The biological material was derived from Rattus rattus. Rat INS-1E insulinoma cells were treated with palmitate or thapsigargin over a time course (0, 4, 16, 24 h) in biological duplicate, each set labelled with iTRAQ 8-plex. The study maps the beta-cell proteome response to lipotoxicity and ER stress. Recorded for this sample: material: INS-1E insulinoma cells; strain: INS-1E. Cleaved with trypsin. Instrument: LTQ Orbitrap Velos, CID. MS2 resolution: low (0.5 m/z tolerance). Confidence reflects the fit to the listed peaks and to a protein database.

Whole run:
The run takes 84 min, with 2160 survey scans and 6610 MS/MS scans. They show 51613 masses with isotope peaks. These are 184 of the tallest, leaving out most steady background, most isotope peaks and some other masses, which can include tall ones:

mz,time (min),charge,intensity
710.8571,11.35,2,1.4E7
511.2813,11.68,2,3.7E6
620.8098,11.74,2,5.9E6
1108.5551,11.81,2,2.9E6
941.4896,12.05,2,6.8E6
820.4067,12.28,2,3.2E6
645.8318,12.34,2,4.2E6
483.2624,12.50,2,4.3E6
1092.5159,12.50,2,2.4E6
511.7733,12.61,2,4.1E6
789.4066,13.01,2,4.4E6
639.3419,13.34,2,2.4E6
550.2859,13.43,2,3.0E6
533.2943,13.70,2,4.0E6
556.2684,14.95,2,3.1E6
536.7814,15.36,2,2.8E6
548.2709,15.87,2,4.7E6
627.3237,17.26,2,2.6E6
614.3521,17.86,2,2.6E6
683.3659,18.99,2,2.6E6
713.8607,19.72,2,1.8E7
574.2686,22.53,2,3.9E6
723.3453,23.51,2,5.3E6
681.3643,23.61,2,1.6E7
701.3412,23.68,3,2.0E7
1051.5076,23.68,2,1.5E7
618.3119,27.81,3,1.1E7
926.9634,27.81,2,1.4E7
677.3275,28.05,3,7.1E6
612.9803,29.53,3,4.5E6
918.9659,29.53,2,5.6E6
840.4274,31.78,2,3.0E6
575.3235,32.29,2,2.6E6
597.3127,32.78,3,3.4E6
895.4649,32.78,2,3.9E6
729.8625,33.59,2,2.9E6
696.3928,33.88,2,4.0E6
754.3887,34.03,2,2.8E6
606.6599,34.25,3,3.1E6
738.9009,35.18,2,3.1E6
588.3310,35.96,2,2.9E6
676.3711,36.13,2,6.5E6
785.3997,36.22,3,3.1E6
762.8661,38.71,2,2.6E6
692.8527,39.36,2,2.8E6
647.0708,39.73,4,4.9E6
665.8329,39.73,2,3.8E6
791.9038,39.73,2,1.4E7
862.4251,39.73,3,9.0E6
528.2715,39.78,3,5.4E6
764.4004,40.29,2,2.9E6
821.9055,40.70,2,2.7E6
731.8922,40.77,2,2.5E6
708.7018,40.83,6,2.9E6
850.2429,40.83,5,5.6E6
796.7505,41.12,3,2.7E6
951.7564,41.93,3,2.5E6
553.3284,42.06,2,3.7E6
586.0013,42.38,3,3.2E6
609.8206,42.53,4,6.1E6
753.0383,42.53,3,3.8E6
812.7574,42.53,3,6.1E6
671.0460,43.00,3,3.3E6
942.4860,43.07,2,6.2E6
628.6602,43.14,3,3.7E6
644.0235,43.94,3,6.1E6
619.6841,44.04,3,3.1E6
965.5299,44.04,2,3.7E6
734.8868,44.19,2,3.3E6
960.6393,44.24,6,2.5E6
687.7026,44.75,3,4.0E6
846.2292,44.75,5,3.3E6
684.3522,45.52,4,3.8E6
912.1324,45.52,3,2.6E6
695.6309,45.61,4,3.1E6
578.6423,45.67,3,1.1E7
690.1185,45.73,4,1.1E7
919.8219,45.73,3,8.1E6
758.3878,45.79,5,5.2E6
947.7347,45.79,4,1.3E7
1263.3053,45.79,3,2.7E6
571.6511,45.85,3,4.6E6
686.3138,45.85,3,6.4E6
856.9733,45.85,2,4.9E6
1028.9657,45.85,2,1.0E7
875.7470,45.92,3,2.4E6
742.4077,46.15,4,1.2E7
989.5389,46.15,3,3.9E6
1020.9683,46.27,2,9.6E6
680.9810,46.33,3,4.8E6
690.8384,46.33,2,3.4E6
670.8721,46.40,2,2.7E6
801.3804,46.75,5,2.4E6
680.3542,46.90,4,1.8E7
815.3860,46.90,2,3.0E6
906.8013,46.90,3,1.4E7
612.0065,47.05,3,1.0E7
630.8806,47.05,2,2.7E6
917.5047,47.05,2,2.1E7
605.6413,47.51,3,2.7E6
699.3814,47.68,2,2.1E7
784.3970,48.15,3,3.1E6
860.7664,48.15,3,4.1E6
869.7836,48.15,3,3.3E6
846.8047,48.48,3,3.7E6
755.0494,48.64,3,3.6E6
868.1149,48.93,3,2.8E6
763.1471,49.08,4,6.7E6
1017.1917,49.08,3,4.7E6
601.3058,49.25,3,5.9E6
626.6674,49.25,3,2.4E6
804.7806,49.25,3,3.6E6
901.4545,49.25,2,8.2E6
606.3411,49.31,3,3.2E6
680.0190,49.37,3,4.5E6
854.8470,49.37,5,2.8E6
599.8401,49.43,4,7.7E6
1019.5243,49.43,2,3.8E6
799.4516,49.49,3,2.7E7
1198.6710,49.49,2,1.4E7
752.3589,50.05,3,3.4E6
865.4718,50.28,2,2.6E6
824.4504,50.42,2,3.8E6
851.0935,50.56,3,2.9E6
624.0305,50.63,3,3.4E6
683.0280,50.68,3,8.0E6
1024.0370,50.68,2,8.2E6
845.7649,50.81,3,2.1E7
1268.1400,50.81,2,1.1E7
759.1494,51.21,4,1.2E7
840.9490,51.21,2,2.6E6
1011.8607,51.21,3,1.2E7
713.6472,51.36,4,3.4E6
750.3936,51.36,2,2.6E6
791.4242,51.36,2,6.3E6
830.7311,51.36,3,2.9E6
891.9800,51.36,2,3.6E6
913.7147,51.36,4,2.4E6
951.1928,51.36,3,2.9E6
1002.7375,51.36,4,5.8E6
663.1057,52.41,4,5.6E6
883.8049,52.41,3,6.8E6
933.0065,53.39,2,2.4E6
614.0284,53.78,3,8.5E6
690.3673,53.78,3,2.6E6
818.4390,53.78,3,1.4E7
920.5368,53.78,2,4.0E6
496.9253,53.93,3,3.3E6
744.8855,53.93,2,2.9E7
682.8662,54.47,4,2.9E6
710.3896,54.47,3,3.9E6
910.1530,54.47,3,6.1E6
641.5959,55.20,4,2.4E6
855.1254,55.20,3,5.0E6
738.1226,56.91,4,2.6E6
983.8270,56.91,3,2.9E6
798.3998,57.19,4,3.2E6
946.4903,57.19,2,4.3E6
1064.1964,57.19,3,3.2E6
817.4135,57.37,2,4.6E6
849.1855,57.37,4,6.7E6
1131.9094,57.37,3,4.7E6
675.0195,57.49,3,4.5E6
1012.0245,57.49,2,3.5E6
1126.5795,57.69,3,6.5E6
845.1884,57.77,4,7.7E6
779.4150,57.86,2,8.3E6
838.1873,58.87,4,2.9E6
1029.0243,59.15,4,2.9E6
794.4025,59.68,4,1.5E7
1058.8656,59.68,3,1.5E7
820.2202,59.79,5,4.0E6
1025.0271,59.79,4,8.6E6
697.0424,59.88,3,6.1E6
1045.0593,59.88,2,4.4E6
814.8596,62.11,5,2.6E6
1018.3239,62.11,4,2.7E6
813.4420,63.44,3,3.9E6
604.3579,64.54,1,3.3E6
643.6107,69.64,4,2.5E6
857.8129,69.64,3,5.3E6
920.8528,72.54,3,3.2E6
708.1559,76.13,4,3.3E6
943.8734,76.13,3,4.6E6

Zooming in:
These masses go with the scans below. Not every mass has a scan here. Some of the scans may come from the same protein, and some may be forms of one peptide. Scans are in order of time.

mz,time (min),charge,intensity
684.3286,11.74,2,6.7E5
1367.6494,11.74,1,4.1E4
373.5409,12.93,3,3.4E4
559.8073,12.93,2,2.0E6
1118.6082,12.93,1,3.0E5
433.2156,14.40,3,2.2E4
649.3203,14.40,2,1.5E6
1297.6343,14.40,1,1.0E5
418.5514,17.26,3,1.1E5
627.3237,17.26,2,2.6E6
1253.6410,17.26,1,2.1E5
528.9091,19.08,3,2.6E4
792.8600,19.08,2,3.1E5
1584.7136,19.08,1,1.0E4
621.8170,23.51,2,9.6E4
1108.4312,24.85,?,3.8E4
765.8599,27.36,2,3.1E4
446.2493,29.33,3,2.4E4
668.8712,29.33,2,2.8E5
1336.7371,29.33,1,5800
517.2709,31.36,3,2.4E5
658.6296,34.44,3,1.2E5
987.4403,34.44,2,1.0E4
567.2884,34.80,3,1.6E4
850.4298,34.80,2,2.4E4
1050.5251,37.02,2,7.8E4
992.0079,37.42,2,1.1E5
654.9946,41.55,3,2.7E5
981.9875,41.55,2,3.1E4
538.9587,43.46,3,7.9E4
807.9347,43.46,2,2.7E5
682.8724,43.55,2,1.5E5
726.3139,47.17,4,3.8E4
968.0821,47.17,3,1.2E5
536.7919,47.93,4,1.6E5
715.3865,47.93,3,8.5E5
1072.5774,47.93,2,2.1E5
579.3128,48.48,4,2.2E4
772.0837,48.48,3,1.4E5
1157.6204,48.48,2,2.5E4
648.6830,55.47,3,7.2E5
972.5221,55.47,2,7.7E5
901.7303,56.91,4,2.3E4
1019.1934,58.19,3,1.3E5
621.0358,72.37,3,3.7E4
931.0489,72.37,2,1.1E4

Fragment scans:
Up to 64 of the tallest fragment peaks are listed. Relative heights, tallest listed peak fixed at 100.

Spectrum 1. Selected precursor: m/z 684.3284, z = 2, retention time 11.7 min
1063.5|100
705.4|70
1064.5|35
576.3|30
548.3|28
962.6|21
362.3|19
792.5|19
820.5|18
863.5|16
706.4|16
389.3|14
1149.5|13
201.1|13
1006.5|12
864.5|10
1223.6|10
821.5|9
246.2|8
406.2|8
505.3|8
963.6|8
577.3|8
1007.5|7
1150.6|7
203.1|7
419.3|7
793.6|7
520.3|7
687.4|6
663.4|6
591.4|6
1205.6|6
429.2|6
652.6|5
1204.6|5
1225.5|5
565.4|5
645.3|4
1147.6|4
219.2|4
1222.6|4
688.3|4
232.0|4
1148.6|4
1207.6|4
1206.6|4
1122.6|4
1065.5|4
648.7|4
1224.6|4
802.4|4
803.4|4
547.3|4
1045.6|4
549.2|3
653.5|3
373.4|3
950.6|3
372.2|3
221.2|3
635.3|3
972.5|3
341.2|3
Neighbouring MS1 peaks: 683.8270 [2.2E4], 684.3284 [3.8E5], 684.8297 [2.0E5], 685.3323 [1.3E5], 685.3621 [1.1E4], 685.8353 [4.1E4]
Rank 1: [iTRAQ8plex]-GGEDEAVC[Carbamidomethyl]AR, 99%
From: Microtubule-associated protein 1S (Map1s, P0C5W1, Rattus norvegicus)
What each peak is: 246.2 y2; 362.3 b1; 389.3 y3-NH3; 406.2 y3; 419.3 b2; 505.3 y4; 520.3 a3; 548.3 b3; 549.2 b3 iso1; 576.3 y5; 577.3 y5 iso1; 635.3 a4; 645.3 b4-H2O; 663.4 b4; 687.4 y6-H2O; 705.4 y6; 706.4 y6 iso1; 792.5 b5; 793.6 b5 iso1; 802.4 y7-H2O; 820.5 y7; 821.5 y7 iso1; 863.5 b6; 864.5 b6 iso1; 962.6 b7; 963.6 b7 iso1; 1006.5 y9; 1007.5 y9 iso1; 1122.6 b8

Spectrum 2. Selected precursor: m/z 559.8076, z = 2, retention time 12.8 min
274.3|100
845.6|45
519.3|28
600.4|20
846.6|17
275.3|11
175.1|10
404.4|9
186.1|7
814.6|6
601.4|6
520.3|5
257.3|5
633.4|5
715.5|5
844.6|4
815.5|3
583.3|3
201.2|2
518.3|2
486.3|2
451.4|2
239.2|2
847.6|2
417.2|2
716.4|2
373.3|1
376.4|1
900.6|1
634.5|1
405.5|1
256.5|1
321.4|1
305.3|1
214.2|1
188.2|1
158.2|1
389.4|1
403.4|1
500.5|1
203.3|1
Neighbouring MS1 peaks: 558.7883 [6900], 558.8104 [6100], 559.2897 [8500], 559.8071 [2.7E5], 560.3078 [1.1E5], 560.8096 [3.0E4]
Rank 1: [iTRAQ8plex]-VDNPDVR, 99%
From: Hepatoma-derived growth factor-related protein 2 (Hdgfl2, Q925G1, Rattus norvegicus)
What each peak is: 175.1 y1; 257.3 y2-NH3; 274.3 y2; 404.4 b1; 405.5 b1 iso1; 519.3 b2; 520.3 b2 iso1; 583.3 y5-NH3; 600.4 y5; 601.4 y5 iso1; 633.4 b3; 634.5 b3 iso1; 715.5 y6; 716.4 y6 iso1; 845.6 b5; 846.6 b5 iso1

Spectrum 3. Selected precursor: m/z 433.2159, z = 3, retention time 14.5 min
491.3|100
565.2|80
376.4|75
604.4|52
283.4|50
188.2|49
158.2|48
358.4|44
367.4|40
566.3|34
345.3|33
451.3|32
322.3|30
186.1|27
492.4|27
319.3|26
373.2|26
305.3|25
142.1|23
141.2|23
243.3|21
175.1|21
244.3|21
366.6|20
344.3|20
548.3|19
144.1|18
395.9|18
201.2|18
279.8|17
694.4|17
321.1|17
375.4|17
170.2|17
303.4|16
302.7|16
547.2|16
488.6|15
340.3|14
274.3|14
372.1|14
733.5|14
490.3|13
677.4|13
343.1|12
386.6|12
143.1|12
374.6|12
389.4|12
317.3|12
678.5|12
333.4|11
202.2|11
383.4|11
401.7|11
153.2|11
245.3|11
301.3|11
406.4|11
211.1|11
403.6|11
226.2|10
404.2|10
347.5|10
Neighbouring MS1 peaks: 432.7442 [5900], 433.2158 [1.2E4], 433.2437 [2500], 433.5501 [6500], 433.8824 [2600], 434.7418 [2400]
Rank 1: [iTRAQ8plex]-ADLENEM[Oxidation]R, 99%
From: GTP-binding protein 4 (Gtpbp4, Q99P77, Rattus norvegicus)
What each peak is: 158.2 y1-NH3; 175.1 y1; 283.4 y4++; 322.3 y2; 358.4 b4-H2O++; 367.4 b4++; 376.4 b1; 404.2 y6++; 451.3 y3; 491.3 b2; 492.4 b2 iso1; 565.2 y4; 566.3 y4 iso1; 604.4 b3; 694.4 y5

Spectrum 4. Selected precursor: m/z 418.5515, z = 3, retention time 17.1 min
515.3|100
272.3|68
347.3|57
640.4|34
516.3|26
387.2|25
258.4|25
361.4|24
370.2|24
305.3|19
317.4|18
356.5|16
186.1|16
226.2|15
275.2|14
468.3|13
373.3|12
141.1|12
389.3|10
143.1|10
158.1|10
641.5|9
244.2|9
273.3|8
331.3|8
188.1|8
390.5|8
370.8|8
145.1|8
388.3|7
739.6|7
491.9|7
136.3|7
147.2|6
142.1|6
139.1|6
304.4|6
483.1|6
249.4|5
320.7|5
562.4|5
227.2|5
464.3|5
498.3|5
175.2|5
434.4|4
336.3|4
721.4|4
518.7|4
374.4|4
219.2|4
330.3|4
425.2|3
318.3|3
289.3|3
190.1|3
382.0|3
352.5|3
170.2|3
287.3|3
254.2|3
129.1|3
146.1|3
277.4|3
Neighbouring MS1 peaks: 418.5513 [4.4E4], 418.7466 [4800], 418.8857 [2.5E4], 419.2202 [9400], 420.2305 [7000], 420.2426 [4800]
Rank 1: [iTRAQ8plex]-YDGVQDPR, 99%
From: Membrane-associated progesterone receptor component 1 (Pgrmc1, P70580, Rattus norvegicus)
What each peak is: 158.1 y1-NH3; 175.2 y1; 254.2 y2-H2O; 258.4 y4++; 272.3 y2; 336.3 y6++; 361.4 b4-H2O++; 370.2 y3-NH3 or b4++; 387.2 y3; 388.3 y3 iso1; 468.3 b1; 515.3 y4; 516.3 y4 iso1; 640.4 b3; 641.5 b3 iso1; 721.4 b4-H2O

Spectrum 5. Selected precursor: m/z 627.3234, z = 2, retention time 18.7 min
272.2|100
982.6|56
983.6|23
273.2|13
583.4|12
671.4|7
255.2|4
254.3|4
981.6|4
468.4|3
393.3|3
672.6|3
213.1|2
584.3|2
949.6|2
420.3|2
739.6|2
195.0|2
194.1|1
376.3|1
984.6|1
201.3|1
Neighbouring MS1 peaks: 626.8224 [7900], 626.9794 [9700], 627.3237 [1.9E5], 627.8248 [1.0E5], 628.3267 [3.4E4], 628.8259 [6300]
Rank 1: [iTRAQ8plex]-YDGVQDPR, 99%
From: Membrane-associated progesterone receptor component 1 (Pgrmc1, P70580, Rattus norvegicus)
What each peak is: 254.3 y2-H2O; 255.2 y2-NH3; 272.2 y2; 468.4 b1; 583.4 b2; 584.3 b2 iso1; 671.4 y6; 672.6 y6 iso1; 739.6 b4; 982.6 b6; 983.6 b6 iso1

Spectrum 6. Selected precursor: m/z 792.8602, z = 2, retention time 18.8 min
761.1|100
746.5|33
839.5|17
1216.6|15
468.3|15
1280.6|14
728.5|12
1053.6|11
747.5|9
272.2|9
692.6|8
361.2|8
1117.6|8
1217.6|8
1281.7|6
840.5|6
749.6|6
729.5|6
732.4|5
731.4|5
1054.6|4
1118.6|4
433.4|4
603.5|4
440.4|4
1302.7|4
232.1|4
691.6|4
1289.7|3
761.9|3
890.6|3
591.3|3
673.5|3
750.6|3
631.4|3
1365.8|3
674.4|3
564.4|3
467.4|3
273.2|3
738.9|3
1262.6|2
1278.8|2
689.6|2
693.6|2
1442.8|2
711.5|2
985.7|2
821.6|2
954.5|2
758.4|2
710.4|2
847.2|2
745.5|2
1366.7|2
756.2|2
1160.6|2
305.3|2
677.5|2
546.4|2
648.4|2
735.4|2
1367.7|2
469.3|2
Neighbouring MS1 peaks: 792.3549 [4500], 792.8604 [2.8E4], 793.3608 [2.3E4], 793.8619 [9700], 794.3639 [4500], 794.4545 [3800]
Rank 1: [iTRAQ8plex]-YYDTM[Oxidation]TEEGR, 99%
From: Sodium/potassium/calcium exchanger 2 (Slc24a2, O54701, Rattus norvegicus)
What each peak is: 232.1 y2; 361.2 y3; 440.4 a1; 468.3 b1; 469.3 b1 iso1; 591.3 y5; 603.5 a2; 631.4 b2; 728.5 b3-H2O; 746.5 b3; 747.5 b3 iso1; 839.5 y7; 840.5 y7 iso1; 954.5 y8; 1117.6 y9; 1118.6 y9 iso1

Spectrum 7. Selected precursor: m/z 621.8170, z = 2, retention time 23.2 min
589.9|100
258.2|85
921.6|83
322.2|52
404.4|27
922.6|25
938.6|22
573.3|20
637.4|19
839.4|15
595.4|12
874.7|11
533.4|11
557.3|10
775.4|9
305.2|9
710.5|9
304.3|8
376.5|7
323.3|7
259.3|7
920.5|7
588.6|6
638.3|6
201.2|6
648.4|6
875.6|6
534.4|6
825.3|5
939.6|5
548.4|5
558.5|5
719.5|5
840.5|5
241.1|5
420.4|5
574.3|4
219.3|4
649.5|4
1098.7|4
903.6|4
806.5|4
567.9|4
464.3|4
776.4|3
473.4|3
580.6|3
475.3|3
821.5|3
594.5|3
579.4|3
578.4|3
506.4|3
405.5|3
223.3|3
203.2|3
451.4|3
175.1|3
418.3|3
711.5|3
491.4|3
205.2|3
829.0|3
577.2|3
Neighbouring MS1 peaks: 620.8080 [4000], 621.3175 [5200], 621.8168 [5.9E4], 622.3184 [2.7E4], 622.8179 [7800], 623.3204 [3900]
Rank 1: [iTRAQ8plex]-VSDLSDM[Oxidation]R, 99%
From: RB1-inducible coiled-coil protein 1 (Rb1cc1, D3ZHK4, Rattus norvegicus)
What each peak is: 175.1 y1; 305.2 y2-NH3; 322.2 y2; 404.4 b1; 405.5 b1 iso1; 473.4 b2-H2O; 491.4 b2; 578.4 a3; 637.4 y5; 638.3 y5 iso1; 719.5 b4; 806.5 b5; 821.5 y7-H2O; 839.4 y7; 840.5 y7 iso1; 903.6 b6-H2O; 921.6 b6; 922.6 b6 iso1

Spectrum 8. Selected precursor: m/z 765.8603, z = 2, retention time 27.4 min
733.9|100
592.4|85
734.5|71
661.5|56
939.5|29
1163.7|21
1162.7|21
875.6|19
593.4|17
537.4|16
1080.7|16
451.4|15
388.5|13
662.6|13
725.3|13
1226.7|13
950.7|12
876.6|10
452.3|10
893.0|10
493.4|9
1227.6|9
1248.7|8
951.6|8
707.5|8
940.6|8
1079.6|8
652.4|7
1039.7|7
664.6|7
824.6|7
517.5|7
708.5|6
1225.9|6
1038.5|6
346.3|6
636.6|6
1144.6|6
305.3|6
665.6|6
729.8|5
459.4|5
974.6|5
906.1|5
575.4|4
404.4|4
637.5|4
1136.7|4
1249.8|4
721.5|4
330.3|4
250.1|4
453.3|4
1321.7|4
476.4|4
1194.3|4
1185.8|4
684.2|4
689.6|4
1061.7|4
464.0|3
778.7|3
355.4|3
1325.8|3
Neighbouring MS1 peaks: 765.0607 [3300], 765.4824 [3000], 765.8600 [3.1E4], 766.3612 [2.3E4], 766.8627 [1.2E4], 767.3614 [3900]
Rank 1: [iTRAQ8plex]-M[Oxidation]ENEDVFGNR, 99%
From: Meiosis regulator and mRNA stability factor 1 (Marf1, Q8VIG2, Rattus norvegicus)
What each peak is: 346.3 y3; 452.3 b1; 453.3 b1 iso1; 476.4 y4-NH3; 493.4 y4; 575.4 y5-NH3; 592.4 y5; 593.4 y5 iso1; 689.6 y6-H2O; 707.5 y6; 824.6 b4; 939.5 b5; 940.6 b5 iso1; 950.7 y8; 951.6 y8 iso1; 1038.5 b6; 1079.6 y9

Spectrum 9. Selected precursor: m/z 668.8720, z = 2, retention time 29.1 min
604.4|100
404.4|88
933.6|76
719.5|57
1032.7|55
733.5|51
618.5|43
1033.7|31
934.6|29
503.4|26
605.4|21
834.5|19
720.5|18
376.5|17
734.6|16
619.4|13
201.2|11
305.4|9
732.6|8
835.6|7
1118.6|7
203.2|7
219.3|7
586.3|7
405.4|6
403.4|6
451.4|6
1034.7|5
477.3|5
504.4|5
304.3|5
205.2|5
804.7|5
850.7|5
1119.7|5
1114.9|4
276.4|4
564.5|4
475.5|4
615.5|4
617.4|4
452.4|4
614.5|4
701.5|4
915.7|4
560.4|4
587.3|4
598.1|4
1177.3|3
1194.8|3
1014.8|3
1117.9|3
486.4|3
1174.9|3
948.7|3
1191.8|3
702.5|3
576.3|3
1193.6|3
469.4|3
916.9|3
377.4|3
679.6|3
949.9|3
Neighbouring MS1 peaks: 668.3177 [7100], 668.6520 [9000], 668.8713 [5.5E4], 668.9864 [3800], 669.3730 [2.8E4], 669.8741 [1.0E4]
Rank 1: [iTRAQ8plex]-VVDDTNITR, 99%
From: Keratin, type I cytoskeletal 18 (Krt18, Q5BJY9, Rattus norvegicus) (or a close relative)
What each peak is: 376.5 a1; 404.4 b1; 405.4 b1 iso1; 475.5 a2; 503.4 y4 or b2; 586.3 y5-H2O; 604.4 y5; 605.4 y5 iso1; 618.5 b3; 619.4 b3 iso1; 701.5 y6-H2O; 719.5 y6; 720.5 y6 iso1; 733.5 b4; 734.6 b4 iso1; 834.5 y7 or b5; 933.6 y8; 934.6 y8 iso1; 948.7 b6

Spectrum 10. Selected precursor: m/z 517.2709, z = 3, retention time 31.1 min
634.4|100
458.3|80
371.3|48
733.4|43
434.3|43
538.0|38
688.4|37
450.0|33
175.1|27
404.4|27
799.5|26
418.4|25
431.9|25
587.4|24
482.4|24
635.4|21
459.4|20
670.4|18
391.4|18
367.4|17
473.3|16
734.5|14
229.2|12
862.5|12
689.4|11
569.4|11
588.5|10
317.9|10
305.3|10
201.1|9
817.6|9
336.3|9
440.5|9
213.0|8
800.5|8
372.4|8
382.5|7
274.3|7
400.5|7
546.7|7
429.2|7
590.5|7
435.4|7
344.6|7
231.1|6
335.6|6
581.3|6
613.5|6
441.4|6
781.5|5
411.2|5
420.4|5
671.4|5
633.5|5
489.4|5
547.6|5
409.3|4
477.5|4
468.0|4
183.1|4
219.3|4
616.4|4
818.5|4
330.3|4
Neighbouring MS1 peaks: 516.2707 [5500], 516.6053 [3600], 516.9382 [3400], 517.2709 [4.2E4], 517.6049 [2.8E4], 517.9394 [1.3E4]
Rank 1: [iTRAQ8plex]-EEGNQTQRQR, 80%
From: Repetin (Rptn, D3ZRF0, Rattus norvegicus), if the peptide is right
What each peak is: 175.1 y1; 431.9 b5++; 434.3 b1; 435.4 b1 iso1; 459.4 y3; 473.3 b6-H2O++; 482.4 b6++; 569.4 y4-H2O; 587.4 y4; 588.5 y4 iso1; 670.4 y5-H2O; 688.4 y5 or b9++; 799.5 y6-NH3; 800.5 y6-NH3 iso1; 862.5 b5

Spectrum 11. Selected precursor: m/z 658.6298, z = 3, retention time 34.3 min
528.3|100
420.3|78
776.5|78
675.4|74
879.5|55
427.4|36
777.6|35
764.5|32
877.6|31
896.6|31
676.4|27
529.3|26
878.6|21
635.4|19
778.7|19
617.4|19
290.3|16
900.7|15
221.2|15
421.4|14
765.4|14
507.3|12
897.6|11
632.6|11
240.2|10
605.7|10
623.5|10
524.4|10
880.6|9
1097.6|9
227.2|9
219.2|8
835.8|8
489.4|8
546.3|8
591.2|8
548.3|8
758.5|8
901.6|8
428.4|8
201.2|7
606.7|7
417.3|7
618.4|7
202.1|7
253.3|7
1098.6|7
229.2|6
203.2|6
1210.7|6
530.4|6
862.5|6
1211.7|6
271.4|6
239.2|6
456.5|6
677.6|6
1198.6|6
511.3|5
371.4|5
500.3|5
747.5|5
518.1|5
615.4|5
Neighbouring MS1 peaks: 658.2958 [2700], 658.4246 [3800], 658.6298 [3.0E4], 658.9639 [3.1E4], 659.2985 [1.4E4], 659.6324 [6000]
Rank 1: [iTRAQ8plex]-DSQEDW[Dioxidation]TTFTHDR, 90%
From: Phosphatidylinositol 3,4,5-trisphosphate 5-phosphatase 2 (Inppl1, Q9WVR3, Rattus norvegicus)
What each peak is: 290.3 y2; 420.3 b1; 421.4 b1 iso1; 427.4 y3; 428.4 y3 iso1; 489.4 b2-H2O; 507.3 b2; 511.3 y4-NH3; 528.3 y4; 529.3 y4 iso1; 548.3 y8++; 605.7 y9++; 617.4 b3-H2O; 635.4 b3; 675.4 y5; 676.4 y5 iso1; 747.5 b4-NH3; 758.5 y6-H2O; 764.5 b4; 765.4 b4 iso1; 776.5 y6; 777.6 y6 iso1; 862.5 b5-NH3; 877.6 y7; 878.6 y7 iso1; 879.5 b5; 880.6 b5 iso1; 900.7 b12++; 1097.6 b6; 1098.6 b6 iso1; 1198.6 b7; 1210.7 y9; 1211.7 y9 iso1

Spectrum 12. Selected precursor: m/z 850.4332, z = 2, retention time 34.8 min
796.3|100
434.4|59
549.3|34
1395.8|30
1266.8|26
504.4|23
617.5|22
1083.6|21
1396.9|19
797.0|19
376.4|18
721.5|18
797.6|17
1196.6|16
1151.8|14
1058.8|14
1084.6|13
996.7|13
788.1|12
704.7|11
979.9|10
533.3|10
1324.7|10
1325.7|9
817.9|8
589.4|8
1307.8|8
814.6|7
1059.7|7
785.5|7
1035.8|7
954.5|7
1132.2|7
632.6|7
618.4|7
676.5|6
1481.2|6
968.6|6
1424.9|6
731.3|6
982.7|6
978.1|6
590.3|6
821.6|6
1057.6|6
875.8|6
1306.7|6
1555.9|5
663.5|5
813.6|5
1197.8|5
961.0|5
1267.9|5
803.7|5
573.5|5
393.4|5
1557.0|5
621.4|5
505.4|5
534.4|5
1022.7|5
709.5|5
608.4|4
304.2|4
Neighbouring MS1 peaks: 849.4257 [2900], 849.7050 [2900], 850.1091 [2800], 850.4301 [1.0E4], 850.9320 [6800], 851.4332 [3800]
Rank 1: [iTRAQ8plex]-AQLSFQGDDSATR, 99%
From: SEH1-like nucleoporin (Cep192, A0A8I6A567, Rattus norvegicus)
What each peak is: 376.4 b1; 434.4 y4; 504.4 b2; 505.4 b2 iso1; 549.3 y5; 589.4 a3; 617.5 b3; 618.4 b3 iso1; 676.5 a4; 704.7 b4; 721.5 y7; 979.9 b6; 996.7 y9; 1083.6 y10; 1084.6 y10 iso1; 1151.8 b8; 1196.6 y11; 1197.8 y11 iso1; 1266.8 b9; 1267.9 b9 iso1; 1306.7 y12-H2O; 1307.8 y12-NH3; 1324.7 y12; 1325.7 y12 iso1; 1424.9 b11

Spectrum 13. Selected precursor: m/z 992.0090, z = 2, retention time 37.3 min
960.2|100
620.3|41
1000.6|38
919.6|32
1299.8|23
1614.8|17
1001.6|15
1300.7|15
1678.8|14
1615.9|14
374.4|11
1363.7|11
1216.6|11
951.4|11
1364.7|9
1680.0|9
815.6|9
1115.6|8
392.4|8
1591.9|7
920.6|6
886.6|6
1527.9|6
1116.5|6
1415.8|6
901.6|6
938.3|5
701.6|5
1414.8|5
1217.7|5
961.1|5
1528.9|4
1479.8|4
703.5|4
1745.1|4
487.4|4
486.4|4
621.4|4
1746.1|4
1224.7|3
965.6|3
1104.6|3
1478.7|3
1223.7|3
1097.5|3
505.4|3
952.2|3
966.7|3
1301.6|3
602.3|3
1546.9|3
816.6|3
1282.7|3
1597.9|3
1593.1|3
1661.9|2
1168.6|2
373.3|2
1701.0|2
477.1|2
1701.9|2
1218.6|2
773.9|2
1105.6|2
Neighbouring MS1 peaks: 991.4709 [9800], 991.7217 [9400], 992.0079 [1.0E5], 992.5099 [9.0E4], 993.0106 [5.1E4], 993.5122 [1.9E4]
Rank 1: [iTRAQ8plex]-SLDM[Oxidation]TDNANSQLVVR, 99%
From: Rho guanine nucleotide exchange factor 7 (Arhgef7, A0A8I6AP31, Rattus norvegicus)
What each peak is: 373.3 y3; 392.4 b1; 486.4 y4; 487.4 b2-H2O; 505.4 b2; 602.3 b3-H2O; 620.3 b3; 621.4 b3 iso1; 701.6 y6; 815.6 y7; 816.6 y7 iso1; 886.6 y8; 965.6 b6-H2O; 1000.6 y9; 1001.6 y9 iso1; 1115.6 y10; 1116.5 y10 iso1; 1168.6 b8; 1216.6 y11; 1217.7 y11 iso1; 1282.7 b9; 1363.7 y12; 1364.7 y12 iso1; 1478.7 y13; 1479.8 b11-H2O; 1591.9 y14; 1593.1 y14 iso1

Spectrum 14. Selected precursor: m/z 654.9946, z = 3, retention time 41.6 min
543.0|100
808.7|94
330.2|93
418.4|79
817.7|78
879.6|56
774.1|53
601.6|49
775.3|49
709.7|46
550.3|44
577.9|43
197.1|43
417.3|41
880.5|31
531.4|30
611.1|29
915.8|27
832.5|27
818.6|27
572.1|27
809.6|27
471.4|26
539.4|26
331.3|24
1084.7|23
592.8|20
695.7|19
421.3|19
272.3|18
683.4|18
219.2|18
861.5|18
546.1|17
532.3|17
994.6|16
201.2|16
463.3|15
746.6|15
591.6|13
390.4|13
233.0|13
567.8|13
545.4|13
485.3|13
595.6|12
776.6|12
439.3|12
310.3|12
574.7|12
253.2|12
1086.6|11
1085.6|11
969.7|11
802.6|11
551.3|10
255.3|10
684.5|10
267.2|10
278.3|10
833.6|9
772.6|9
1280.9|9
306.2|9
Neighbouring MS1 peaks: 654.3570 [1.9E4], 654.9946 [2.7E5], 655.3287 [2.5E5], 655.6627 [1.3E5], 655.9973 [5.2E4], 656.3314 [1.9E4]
Rank 1: [iTRAQ8plex]-LLDEGHDPVHESPVD, 99%
From: Secretogranin-1 (Chgb, O35314, Rattus norvegicus)
What each peak is: 233.0 y2; 330.2 y3; 390.4 a1; 417.3 y4; 418.4 b1; 485.3 b6++; 531.4 b2; 543.0 b7++; 577.9 b13+++; 591.6 b8++; 683.4 y6; 684.5 y6 iso1; 709.7 b10++; 774.1 b11++; 808.7 b12-H2O++; 817.7 b12++; 832.5 b5; 833.6 b5 iso1; 879.6 y8; 880.5 y8 iso1; 915.8 b14++; 969.7 b6; 994.6 y9; 1084.7 b7; 1085.6 b7 iso1; 1280.9 b9

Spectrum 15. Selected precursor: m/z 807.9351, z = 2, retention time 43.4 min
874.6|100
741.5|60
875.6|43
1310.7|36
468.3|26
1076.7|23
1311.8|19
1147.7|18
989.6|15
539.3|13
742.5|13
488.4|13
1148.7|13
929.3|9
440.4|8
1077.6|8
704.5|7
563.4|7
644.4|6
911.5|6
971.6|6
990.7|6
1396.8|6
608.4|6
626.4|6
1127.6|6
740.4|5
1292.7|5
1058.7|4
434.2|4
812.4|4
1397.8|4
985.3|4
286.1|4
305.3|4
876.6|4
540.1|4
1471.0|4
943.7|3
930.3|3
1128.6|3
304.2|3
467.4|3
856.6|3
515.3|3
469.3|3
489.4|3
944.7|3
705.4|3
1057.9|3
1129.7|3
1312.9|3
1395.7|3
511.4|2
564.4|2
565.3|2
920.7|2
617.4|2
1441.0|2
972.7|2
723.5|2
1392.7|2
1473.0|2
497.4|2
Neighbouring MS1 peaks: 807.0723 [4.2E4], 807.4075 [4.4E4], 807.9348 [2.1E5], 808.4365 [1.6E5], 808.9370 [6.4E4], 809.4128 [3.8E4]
Rank 1: [iTRAQ8plex]-YASN[Deamidated]AVSESLIR, 99%
From: Aspartyl aminopeptidase (Dnpep, A6JW17, Rattus norvegicus)
What each peak is: 440.4 a1; 468.3 b1; 469.3 b1 iso1; 488.4 y4; 489.4 y4 iso1; 511.4 a2; 539.3 b2; 540.1 b2 iso1; 608.4 b3-H2O; 617.4 y5; 626.4 b3; 704.5 y6; 705.4 y6 iso1; 723.5 b4-H2O; 741.5 b4; 742.5 b4 iso1; 812.4 b5; 856.6 y8-H2O; 874.6 y8; 875.6 y8 iso1; 911.5 b6; 971.6 y9-H2O; 972.7 y9-H2O iso1; 989.6 y9; 990.7 y9 iso1; 1058.7 y10-H2O; 1076.7 y10; 1077.6 y10 iso1; 1127.6 b8; 1128.6 b8 iso1; 1147.7 y11; 1148.7 y11 iso1; 1310.7 b10-NH3; 1311.8 b10-NH3 iso1

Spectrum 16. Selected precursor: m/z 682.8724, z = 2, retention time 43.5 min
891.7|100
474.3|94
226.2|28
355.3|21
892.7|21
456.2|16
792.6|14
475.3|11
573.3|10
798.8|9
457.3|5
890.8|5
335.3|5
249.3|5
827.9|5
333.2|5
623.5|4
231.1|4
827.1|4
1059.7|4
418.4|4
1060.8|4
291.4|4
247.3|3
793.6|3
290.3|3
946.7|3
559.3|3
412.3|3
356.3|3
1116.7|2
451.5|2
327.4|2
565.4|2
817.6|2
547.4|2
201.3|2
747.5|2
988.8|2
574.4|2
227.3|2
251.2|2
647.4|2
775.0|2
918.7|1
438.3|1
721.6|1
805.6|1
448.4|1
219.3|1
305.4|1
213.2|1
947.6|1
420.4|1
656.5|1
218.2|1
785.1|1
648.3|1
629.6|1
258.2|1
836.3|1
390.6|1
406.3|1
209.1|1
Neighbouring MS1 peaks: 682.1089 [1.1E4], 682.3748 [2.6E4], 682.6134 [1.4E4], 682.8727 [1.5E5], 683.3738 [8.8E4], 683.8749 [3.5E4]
Rank 1: [iTRAQ8plex]-LM[Oxidation]QVVPQET, 99%
From: Large neutral amino acids transporter small subunit 1 (Slc7a5, Q63016, Rattus norvegicus)
What each peak is: 231.1 y2-H2O; 249.3 y2; 418.4 b1; 456.2 y4-H2O; 474.3 y4; 475.3 y4 iso1; 565.4 b2; 573.3 y5; 574.4 y5 iso1; 792.6 b4; 793.6 b4 iso1; 891.7 b5; 892.7 b5 iso1; 1116.7 b7

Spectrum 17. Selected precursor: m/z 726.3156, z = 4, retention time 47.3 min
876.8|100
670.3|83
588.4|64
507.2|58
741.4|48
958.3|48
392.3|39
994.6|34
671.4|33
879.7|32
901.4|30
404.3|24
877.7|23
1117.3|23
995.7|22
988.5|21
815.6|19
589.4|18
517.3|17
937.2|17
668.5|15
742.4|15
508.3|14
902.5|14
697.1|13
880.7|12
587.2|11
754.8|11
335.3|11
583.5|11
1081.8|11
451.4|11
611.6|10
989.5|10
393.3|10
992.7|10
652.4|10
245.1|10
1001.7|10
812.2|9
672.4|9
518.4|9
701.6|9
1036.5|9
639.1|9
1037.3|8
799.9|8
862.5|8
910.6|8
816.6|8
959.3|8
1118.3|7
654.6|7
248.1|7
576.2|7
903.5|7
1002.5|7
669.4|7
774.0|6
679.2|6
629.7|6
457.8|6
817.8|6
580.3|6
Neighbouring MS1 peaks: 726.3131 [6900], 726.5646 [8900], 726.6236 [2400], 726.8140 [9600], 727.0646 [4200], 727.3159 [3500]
Rank 1: [iTRAQ8plex]-FLNHEGYGIGDDEYSC[Carbamidomethyl]AYDGC[Carbamidomethyl]R, 99%
From: Ring finger and SPRY domain containing 1 (Rspry1, A0A0G2K1G4, Rattus norvegicus)
What each peak is: 335.3 y2; 392.3 y3; 393.3 y3 iso1; 451.4 y7++; 507.2 y4; 508.3 y4 iso1; 583.5 b7++; 652.4 y5-H2O; 668.5 b9++; 670.3 y5; 671.4 y5 iso1; 697.1 b10++; 741.4 y6; 742.4 y6 iso1; 754.8 b11++; 812.2 b12++; 876.8 b13++; 901.4 y7; 902.5 y7 iso1; 958.3 b14++; 988.5 y8; 989.5 y8 iso1; 992.7 b15-H2O++; 1001.7 b15++; 1081.8 b16++; 1117.3 b17++

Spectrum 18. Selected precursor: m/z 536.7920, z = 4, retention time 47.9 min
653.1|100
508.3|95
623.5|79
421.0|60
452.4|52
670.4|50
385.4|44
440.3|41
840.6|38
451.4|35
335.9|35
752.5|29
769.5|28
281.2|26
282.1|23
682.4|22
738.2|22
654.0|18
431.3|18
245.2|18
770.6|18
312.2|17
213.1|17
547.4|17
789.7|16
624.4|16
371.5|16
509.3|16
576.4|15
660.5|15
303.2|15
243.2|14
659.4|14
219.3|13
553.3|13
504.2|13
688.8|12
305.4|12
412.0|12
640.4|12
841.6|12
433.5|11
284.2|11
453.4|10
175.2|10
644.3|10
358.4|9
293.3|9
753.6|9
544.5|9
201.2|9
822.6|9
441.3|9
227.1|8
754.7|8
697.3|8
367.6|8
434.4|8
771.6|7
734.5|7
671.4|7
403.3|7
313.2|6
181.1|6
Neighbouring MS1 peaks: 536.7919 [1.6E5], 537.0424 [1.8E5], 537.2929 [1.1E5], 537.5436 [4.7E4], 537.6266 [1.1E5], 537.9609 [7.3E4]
Rank 1: [iTRAQ8plex]-FAM[Oxidation]VAPDVQIEDGK[iTRAQ8plex], 99%
From: SUMO-activating enzyme subunit 2 (Uba2, B1WC32, Rattus norvegicus)
What each peak is: 335.9 b3++; 421.0 b5++; 451.4 y1; 452.4 b1; 453.4 b1 iso1; 508.3 y2; 509.3 y2 iso1; 576.4 b8++; 623.5 y3; 624.4 y3 iso1; 640.4 b9++; 653.1 y9++; 670.4 b3; 671.4 b3 iso1; 688.8 y10++; 697.3 b10++; 734.5 y4-H2O; 738.2 y11++; 752.5 y4; 753.6 y4 iso1; 769.5 b4; 770.6 b4 iso1; 822.6 b5-H2O; 840.6 b5; 841.6 b5 iso1

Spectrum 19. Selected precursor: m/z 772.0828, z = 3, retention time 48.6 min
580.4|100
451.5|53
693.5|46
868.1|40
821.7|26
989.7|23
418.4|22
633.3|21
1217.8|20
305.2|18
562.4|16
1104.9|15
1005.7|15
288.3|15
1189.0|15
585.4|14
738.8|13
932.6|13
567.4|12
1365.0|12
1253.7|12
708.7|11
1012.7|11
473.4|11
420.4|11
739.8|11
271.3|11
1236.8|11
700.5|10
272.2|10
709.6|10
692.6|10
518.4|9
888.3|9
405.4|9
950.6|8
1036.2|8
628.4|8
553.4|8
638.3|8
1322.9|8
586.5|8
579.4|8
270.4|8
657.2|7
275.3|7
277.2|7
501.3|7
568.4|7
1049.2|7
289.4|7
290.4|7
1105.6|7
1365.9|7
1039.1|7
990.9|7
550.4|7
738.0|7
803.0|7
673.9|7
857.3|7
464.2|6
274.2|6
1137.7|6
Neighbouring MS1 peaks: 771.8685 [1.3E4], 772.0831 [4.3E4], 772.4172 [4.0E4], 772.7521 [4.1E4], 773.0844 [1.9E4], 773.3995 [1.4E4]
Rank 1: [iTRAQ8plex]-LTNENLDLM[Oxidation]EQLEK[iTRAQ8plex], 99%
From: Unconventional myosin-Va (Myo5a, Q9QYF3, Rattus norvegicus)
What each peak is: 418.4 b1; 451.5 y1; 562.4 y2-H2O; 580.4 y2; 673.9 b9-H2O++; 693.5 y3; 821.7 y4; 868.1 b12++; 932.6 b13++ or y5-H2O; 950.6 y5; 989.7 b6; 990.9 b6 iso1; 1217.8 b8

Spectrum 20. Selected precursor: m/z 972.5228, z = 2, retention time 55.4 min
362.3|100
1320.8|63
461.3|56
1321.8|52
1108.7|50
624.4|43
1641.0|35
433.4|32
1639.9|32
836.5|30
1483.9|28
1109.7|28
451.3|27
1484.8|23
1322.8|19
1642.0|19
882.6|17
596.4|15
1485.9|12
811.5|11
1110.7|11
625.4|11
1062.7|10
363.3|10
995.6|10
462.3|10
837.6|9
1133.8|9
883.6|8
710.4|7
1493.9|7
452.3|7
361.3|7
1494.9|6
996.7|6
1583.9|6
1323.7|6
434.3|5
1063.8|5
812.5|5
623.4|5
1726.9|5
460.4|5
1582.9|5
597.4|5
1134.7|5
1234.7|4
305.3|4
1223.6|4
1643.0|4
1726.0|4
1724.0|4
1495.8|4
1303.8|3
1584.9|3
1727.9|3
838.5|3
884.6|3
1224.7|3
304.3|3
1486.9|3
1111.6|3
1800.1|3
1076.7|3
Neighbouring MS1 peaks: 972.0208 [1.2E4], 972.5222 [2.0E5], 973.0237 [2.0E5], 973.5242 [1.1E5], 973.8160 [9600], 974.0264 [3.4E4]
Rank 1: [iTRAQ8plex]-GVYPDLLATSGDYLR, 99%
From: DDB1- and CUL4-associated factor 7 (Dcaf7, A6HJZ8, Rattus norvegicus)
What each peak is: 362.3 b1; 363.3 b1 iso1; 433.4 a2 or y3-H2O; 451.3 y3; 452.3 y3 iso1; 461.3 b2; 462.3 b2 iso1; 596.4 a3; 623.4 y5; 624.4 b3; 625.4 b3 iso1; 710.4 y6; 811.5 y7; 812.5 y7 iso1; 836.5 b5; 837.6 b5 iso1; 882.6 y8; 883.6 y8 iso1; 995.6 y9; 996.7 y9 iso1; 1062.7 b7; 1063.8 b7 iso1; 1108.7 y10; 1109.7 y10 iso1; 1133.8 b8; 1134.7 b8 iso1; 1223.6 y11; 1224.7 y11 iso1; 1234.7 b9; 1320.8 y12; 1483.9 y13; 1484.8 y13 iso1; 1493.9 b12; 1494.9 b12 iso1; 1582.9 y14

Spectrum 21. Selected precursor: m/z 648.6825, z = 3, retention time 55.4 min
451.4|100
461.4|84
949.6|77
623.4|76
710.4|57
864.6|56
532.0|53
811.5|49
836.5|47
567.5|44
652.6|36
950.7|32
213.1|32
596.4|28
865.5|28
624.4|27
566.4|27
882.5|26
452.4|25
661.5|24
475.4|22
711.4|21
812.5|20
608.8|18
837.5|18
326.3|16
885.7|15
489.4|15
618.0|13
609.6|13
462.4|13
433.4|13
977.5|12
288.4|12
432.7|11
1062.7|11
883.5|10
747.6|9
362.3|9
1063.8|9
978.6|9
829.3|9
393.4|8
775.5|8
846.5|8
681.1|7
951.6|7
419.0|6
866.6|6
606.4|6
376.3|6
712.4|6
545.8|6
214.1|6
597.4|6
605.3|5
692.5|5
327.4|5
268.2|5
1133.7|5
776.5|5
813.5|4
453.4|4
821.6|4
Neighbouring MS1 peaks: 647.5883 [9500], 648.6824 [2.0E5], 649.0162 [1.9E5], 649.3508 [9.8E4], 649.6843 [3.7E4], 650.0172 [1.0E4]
Same neutral mass as scan 20, in a different charge state and at about the same time. Shared peaks include that scan's b5, b7, b8, y3, y5, y6, y7 and y8.
Rank 1: [iTRAQ8plex]-GVYPDLLATSGDYLR, 99%
From: DDB1- and CUL4-associated factor 7 (Dcaf7, A6HJZ8, Rattus norvegicus)
What each peak is: 288.4 y2; 362.3 b1; 433.4 a2 or y3-H2O; 451.4 y3; 452.4 y3 iso1; 461.4 b2; 462.4 b2 iso1; 475.4 b6++; 489.4 y9-H2O++; 532.0 b7++; 566.4 y4; 567.5 b8++; 596.4 a3; 605.3 y5-H2O; 618.0 b9++; 623.4 y5; 681.1 b11-H2O++; 692.5 y6-H2O; 710.4 y6; 711.4 y6 iso1; 747.6 b12++; 811.5 y7; 812.5 y7 iso1; 829.3 b13++; 836.5 b5; 837.5 b5 iso1; 882.5 y8; 883.5 y8 iso1; 885.7 b14++; 949.6 b6; 950.7 b6 iso1; 1062.7 b7; 1063.8 b7 iso1; 1133.7 b8

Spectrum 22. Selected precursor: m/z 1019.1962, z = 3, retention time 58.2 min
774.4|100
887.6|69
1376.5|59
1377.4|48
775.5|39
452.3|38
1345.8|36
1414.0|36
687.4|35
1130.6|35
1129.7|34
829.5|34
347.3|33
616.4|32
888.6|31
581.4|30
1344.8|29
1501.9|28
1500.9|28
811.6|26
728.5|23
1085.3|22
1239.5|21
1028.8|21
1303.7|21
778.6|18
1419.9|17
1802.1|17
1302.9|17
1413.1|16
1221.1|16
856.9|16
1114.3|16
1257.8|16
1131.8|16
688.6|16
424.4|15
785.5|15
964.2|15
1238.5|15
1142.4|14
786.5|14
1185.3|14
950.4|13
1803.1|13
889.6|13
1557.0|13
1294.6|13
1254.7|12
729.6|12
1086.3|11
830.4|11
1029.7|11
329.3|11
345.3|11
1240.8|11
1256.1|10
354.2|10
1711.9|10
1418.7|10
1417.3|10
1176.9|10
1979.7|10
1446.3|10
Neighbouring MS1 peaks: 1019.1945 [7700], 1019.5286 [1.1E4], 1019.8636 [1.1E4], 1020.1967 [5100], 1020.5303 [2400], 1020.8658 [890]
Rank 1: [iTRAQ8plex]-FEFTPGRDTAEGVSQELISAGLVDGR, 99%
From: Serine/threonine-protein kinase OSR1 (Oxsr1, A0A8I5ZNK2, Rattus norvegicus)
What each peak is: 329.3 y3-H2O; 347.3 y3; 424.4 a1; 452.3 b1; 581.4 b2; 616.4 y6; 687.4 y7; 688.6 y7 iso1; 728.5 b3; 729.6 b3 iso1; 774.4 y8; 775.5 y8 iso1; 778.6 b11++; 829.5 b4; 830.4 b4 iso1; 856.9 b13++; 887.6 y9; 888.6 y9 iso1; 964.2 b15++; 1028.8 b16++ or y20-NH3++; 1085.3 b17++; 1114.3 y22++; 1129.7 y11; 1185.3 b19++; 1221.1 b20++; 1238.5 y24++; 1254.7 b8; 1257.8 y12; 1302.9 y25++; 1344.8 y13; 1413.1 b24++; 1500.9 y15; 1501.9 y15 iso1; 1711.9 b13; 1802.1 y18; 1803.1 y18 iso1

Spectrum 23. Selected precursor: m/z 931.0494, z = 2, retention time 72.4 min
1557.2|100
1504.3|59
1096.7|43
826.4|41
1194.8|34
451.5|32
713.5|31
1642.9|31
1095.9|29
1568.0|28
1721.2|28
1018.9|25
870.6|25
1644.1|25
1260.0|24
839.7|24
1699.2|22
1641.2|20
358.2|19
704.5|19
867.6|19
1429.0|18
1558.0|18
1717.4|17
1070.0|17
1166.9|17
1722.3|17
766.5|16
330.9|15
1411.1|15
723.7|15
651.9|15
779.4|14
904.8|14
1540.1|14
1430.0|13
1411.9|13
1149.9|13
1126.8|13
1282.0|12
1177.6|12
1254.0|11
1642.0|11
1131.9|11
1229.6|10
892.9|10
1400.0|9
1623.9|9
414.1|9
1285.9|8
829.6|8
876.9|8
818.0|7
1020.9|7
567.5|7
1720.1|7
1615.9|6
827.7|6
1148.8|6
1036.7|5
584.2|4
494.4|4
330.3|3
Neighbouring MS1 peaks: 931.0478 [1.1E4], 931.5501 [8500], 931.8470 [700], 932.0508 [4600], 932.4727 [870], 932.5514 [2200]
Rank 1: [Acetyl]-SDILLELLRVSEK[iTRAQ8plex], 99%
From: inositol-1,4-bisphosphate 1-phosphatase (Inpp1, A0ABK0LV86, Rattus norvegicus)
What each peak is: 330.3 a3; 358.2 b3; 451.5 y1; 567.5 b5-NH3; 713.5 b6; 766.5 y4; 826.4 b7; 904.8 y5-H2O; 1095.9 b9; 1131.9 y7-NH3; 1148.8 y7; 1194.8 b10; 1282.0 b11; 1411.1 b12; 1411.9 b12 iso1; 1504.3 y10

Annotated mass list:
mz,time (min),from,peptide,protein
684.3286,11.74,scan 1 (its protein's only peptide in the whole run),[iTRAQ8plex]-GGEDEAVC[Carbamidomethyl]AR,Map1s (rests on one peptide)
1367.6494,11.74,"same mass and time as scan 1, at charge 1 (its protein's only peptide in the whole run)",[iTRAQ8plex]-GGEDEAVC[Carbamidomethyl]AR,Map1s (rests on one peptide)
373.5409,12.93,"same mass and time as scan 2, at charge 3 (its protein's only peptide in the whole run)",[iTRAQ8plex]-VDNPDVR,Hdgfl2 (rests on one peptide)
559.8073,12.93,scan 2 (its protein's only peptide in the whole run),[iTRAQ8plex]-VDNPDVR,Hdgfl2 (rests on one peptide)
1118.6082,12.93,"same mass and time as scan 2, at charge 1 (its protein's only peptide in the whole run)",[iTRAQ8plex]-VDNPDVR,Hdgfl2 (rests on one peptide)
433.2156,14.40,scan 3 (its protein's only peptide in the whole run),[iTRAQ8plex]-ADLENEM[Oxidation]R,Gtpbp4 (rests on one peptide)
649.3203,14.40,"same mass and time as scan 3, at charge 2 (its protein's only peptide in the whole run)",[iTRAQ8plex]-ADLENEM[Oxidation]R,Gtpbp4 (rests on one peptide)
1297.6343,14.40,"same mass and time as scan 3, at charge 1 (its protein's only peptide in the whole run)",[iTRAQ8plex]-ADLENEM[Oxidation]R,Gtpbp4 (rests on one peptide)
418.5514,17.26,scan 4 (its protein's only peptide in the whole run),[iTRAQ8plex]-YDGVQDPR,Pgrmc1 (rests on one peptide)
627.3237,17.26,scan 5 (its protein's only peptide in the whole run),[iTRAQ8plex]-YDGVQDPR,Pgrmc1 (rests on one peptide)
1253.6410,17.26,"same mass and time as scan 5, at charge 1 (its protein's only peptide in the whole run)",[iTRAQ8plex]-YDGVQDPR,Pgrmc1 (rests on one peptide)
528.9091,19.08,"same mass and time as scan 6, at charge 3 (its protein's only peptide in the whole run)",[iTRAQ8plex]-YYDTM[Oxidation]TEEGR,Slc24a2 (rests on one peptide)
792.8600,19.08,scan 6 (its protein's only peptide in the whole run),[iTRAQ8plex]-YYDTM[Oxidation]TEEGR,Slc24a2 (rests on one peptide)
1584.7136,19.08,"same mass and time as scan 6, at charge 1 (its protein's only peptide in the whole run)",[iTRAQ8plex]-YYDTM[Oxidation]TEEGR,Slc24a2 (rests on one peptide)
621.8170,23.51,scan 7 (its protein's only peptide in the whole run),[iTRAQ8plex]-VSDLSDM[Oxidation]R,Rb1cc1 (rests on one peptide)
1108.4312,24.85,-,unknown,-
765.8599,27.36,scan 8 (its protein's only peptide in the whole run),[iTRAQ8plex]-M[Oxidation]ENEDVFGNR,Marf1 (rests on one peptide)
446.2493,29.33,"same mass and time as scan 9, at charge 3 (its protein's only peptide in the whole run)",[iTRAQ8plex]-VVDDTNITR,Krt18 (or a close relative) (rests on one peptide)
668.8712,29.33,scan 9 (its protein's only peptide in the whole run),[iTRAQ8plex]-VVDDTNITR,Krt18 (or a close relative) (rests on one peptide)
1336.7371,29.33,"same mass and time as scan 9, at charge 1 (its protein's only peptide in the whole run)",[iTRAQ8plex]-VVDDTNITR,Krt18 (or a close relative) (rests on one peptide)
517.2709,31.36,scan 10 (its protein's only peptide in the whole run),[iTRAQ8plex]-EEGNQTQRQR (uncertain),"Rptn, if the peptide is right (rests on one peptide)"
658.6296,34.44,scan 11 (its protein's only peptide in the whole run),[iTRAQ8plex]-DSQEDW[Dioxidation]TTFTHDR,Inppl1 (rests on one peptide)
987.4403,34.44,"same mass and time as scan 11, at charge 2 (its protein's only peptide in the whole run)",[iTRAQ8plex]-DSQEDW[Dioxidation]TTFTHDR,Inppl1 (rests on one peptide)
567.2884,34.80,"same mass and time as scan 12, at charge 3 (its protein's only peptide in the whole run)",[iTRAQ8plex]-AQLSFQGDDSATR,Cep192 (rests on one peptide)
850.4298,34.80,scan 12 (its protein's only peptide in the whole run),[iTRAQ8plex]-AQLSFQGDDSATR,Cep192 (rests on one peptide)
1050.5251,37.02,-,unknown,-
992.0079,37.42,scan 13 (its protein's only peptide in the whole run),[iTRAQ8plex]-SLDM[Oxidation]TDNANSQLVVR,Arhgef7 (rests on one peptide)
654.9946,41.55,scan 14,[iTRAQ8plex]-LLDEGHDPVHESPVD,Chgb
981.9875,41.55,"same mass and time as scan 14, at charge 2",[iTRAQ8plex]-LLDEGHDPVHESPVD,Chgb
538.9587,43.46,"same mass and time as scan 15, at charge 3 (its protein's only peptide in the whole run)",[iTRAQ8plex]-YASN[Deamidated]AVSESLIR,Dnpep (rests on one peptide)
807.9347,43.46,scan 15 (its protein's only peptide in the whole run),[iTRAQ8plex]-YASN[Deamidated]AVSESLIR,Dnpep (rests on one peptide)
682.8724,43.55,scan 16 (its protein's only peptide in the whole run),[iTRAQ8plex]-LM[Oxidation]QVVPQET,Slc7a5 (rests on one peptide)
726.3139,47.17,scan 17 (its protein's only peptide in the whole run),[iTRAQ8plex]-FLNHEGYGIGDDEYSC[Carbamidomethyl]AYDGC[Carbamidomethyl]R,Rspry1 (rests on one peptide)
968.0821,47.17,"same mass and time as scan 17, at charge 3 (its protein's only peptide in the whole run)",[iTRAQ8plex]-FLNHEGYGIGDDEYSC[Carbamidomethyl]AYDGC[Carbamidomethyl]R,Rspry1 (rests on one peptide)
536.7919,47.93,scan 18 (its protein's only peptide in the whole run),[iTRAQ8plex]-FAM[Oxidation]VAPDVQIEDGK[iTRAQ8plex],Uba2 (rests on one peptide)
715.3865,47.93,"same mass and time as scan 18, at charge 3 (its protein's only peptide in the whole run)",[iTRAQ8plex]-FAM[Oxidation]VAPDVQIEDGK[iTRAQ8plex],Uba2 (rests on one peptide)
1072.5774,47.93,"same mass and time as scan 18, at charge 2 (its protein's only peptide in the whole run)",[iTRAQ8plex]-FAM[Oxidation]VAPDVQIEDGK[iTRAQ8plex],Uba2 (rests on one peptide)
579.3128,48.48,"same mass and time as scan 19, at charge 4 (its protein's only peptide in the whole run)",[iTRAQ8plex]-LTNENLDLM[Oxidation]EQLEK[iTRAQ8plex],Myo5a (rests on one peptide)
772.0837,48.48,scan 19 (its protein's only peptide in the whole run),[iTRAQ8plex]-LTNENLDLM[Oxidation]EQLEK[iTRAQ8plex],Myo5a (rests on one peptide)
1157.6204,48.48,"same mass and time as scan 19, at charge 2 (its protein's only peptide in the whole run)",[iTRAQ8plex]-LTNENLDLM[Oxidation]EQLEK[iTRAQ8plex],Myo5a (rests on one peptide)
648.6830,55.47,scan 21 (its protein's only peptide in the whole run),[iTRAQ8plex]-GVYPDLLATSGDYLR,Dcaf7 (rests on one peptide)
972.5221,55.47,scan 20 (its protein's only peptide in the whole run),[iTRAQ8plex]-GVYPDLLATSGDYLR,Dcaf7 (rests on one peptide)
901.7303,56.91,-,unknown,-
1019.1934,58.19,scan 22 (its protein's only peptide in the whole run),[iTRAQ8plex]-FEFTPGRDTAEGVSQELISAGLVDGR,Oxsr1 (rests on one peptide)
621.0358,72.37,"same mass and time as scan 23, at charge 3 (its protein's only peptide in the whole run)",[Acetyl]-SDILLELLRVSEK[iTRAQ8plex],Inpp1 (rests on one peptide)
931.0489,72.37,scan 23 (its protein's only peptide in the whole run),[Acetyl]-SDILLELLRVSEK[iTRAQ8plex],Inpp1 (rests on one peptide)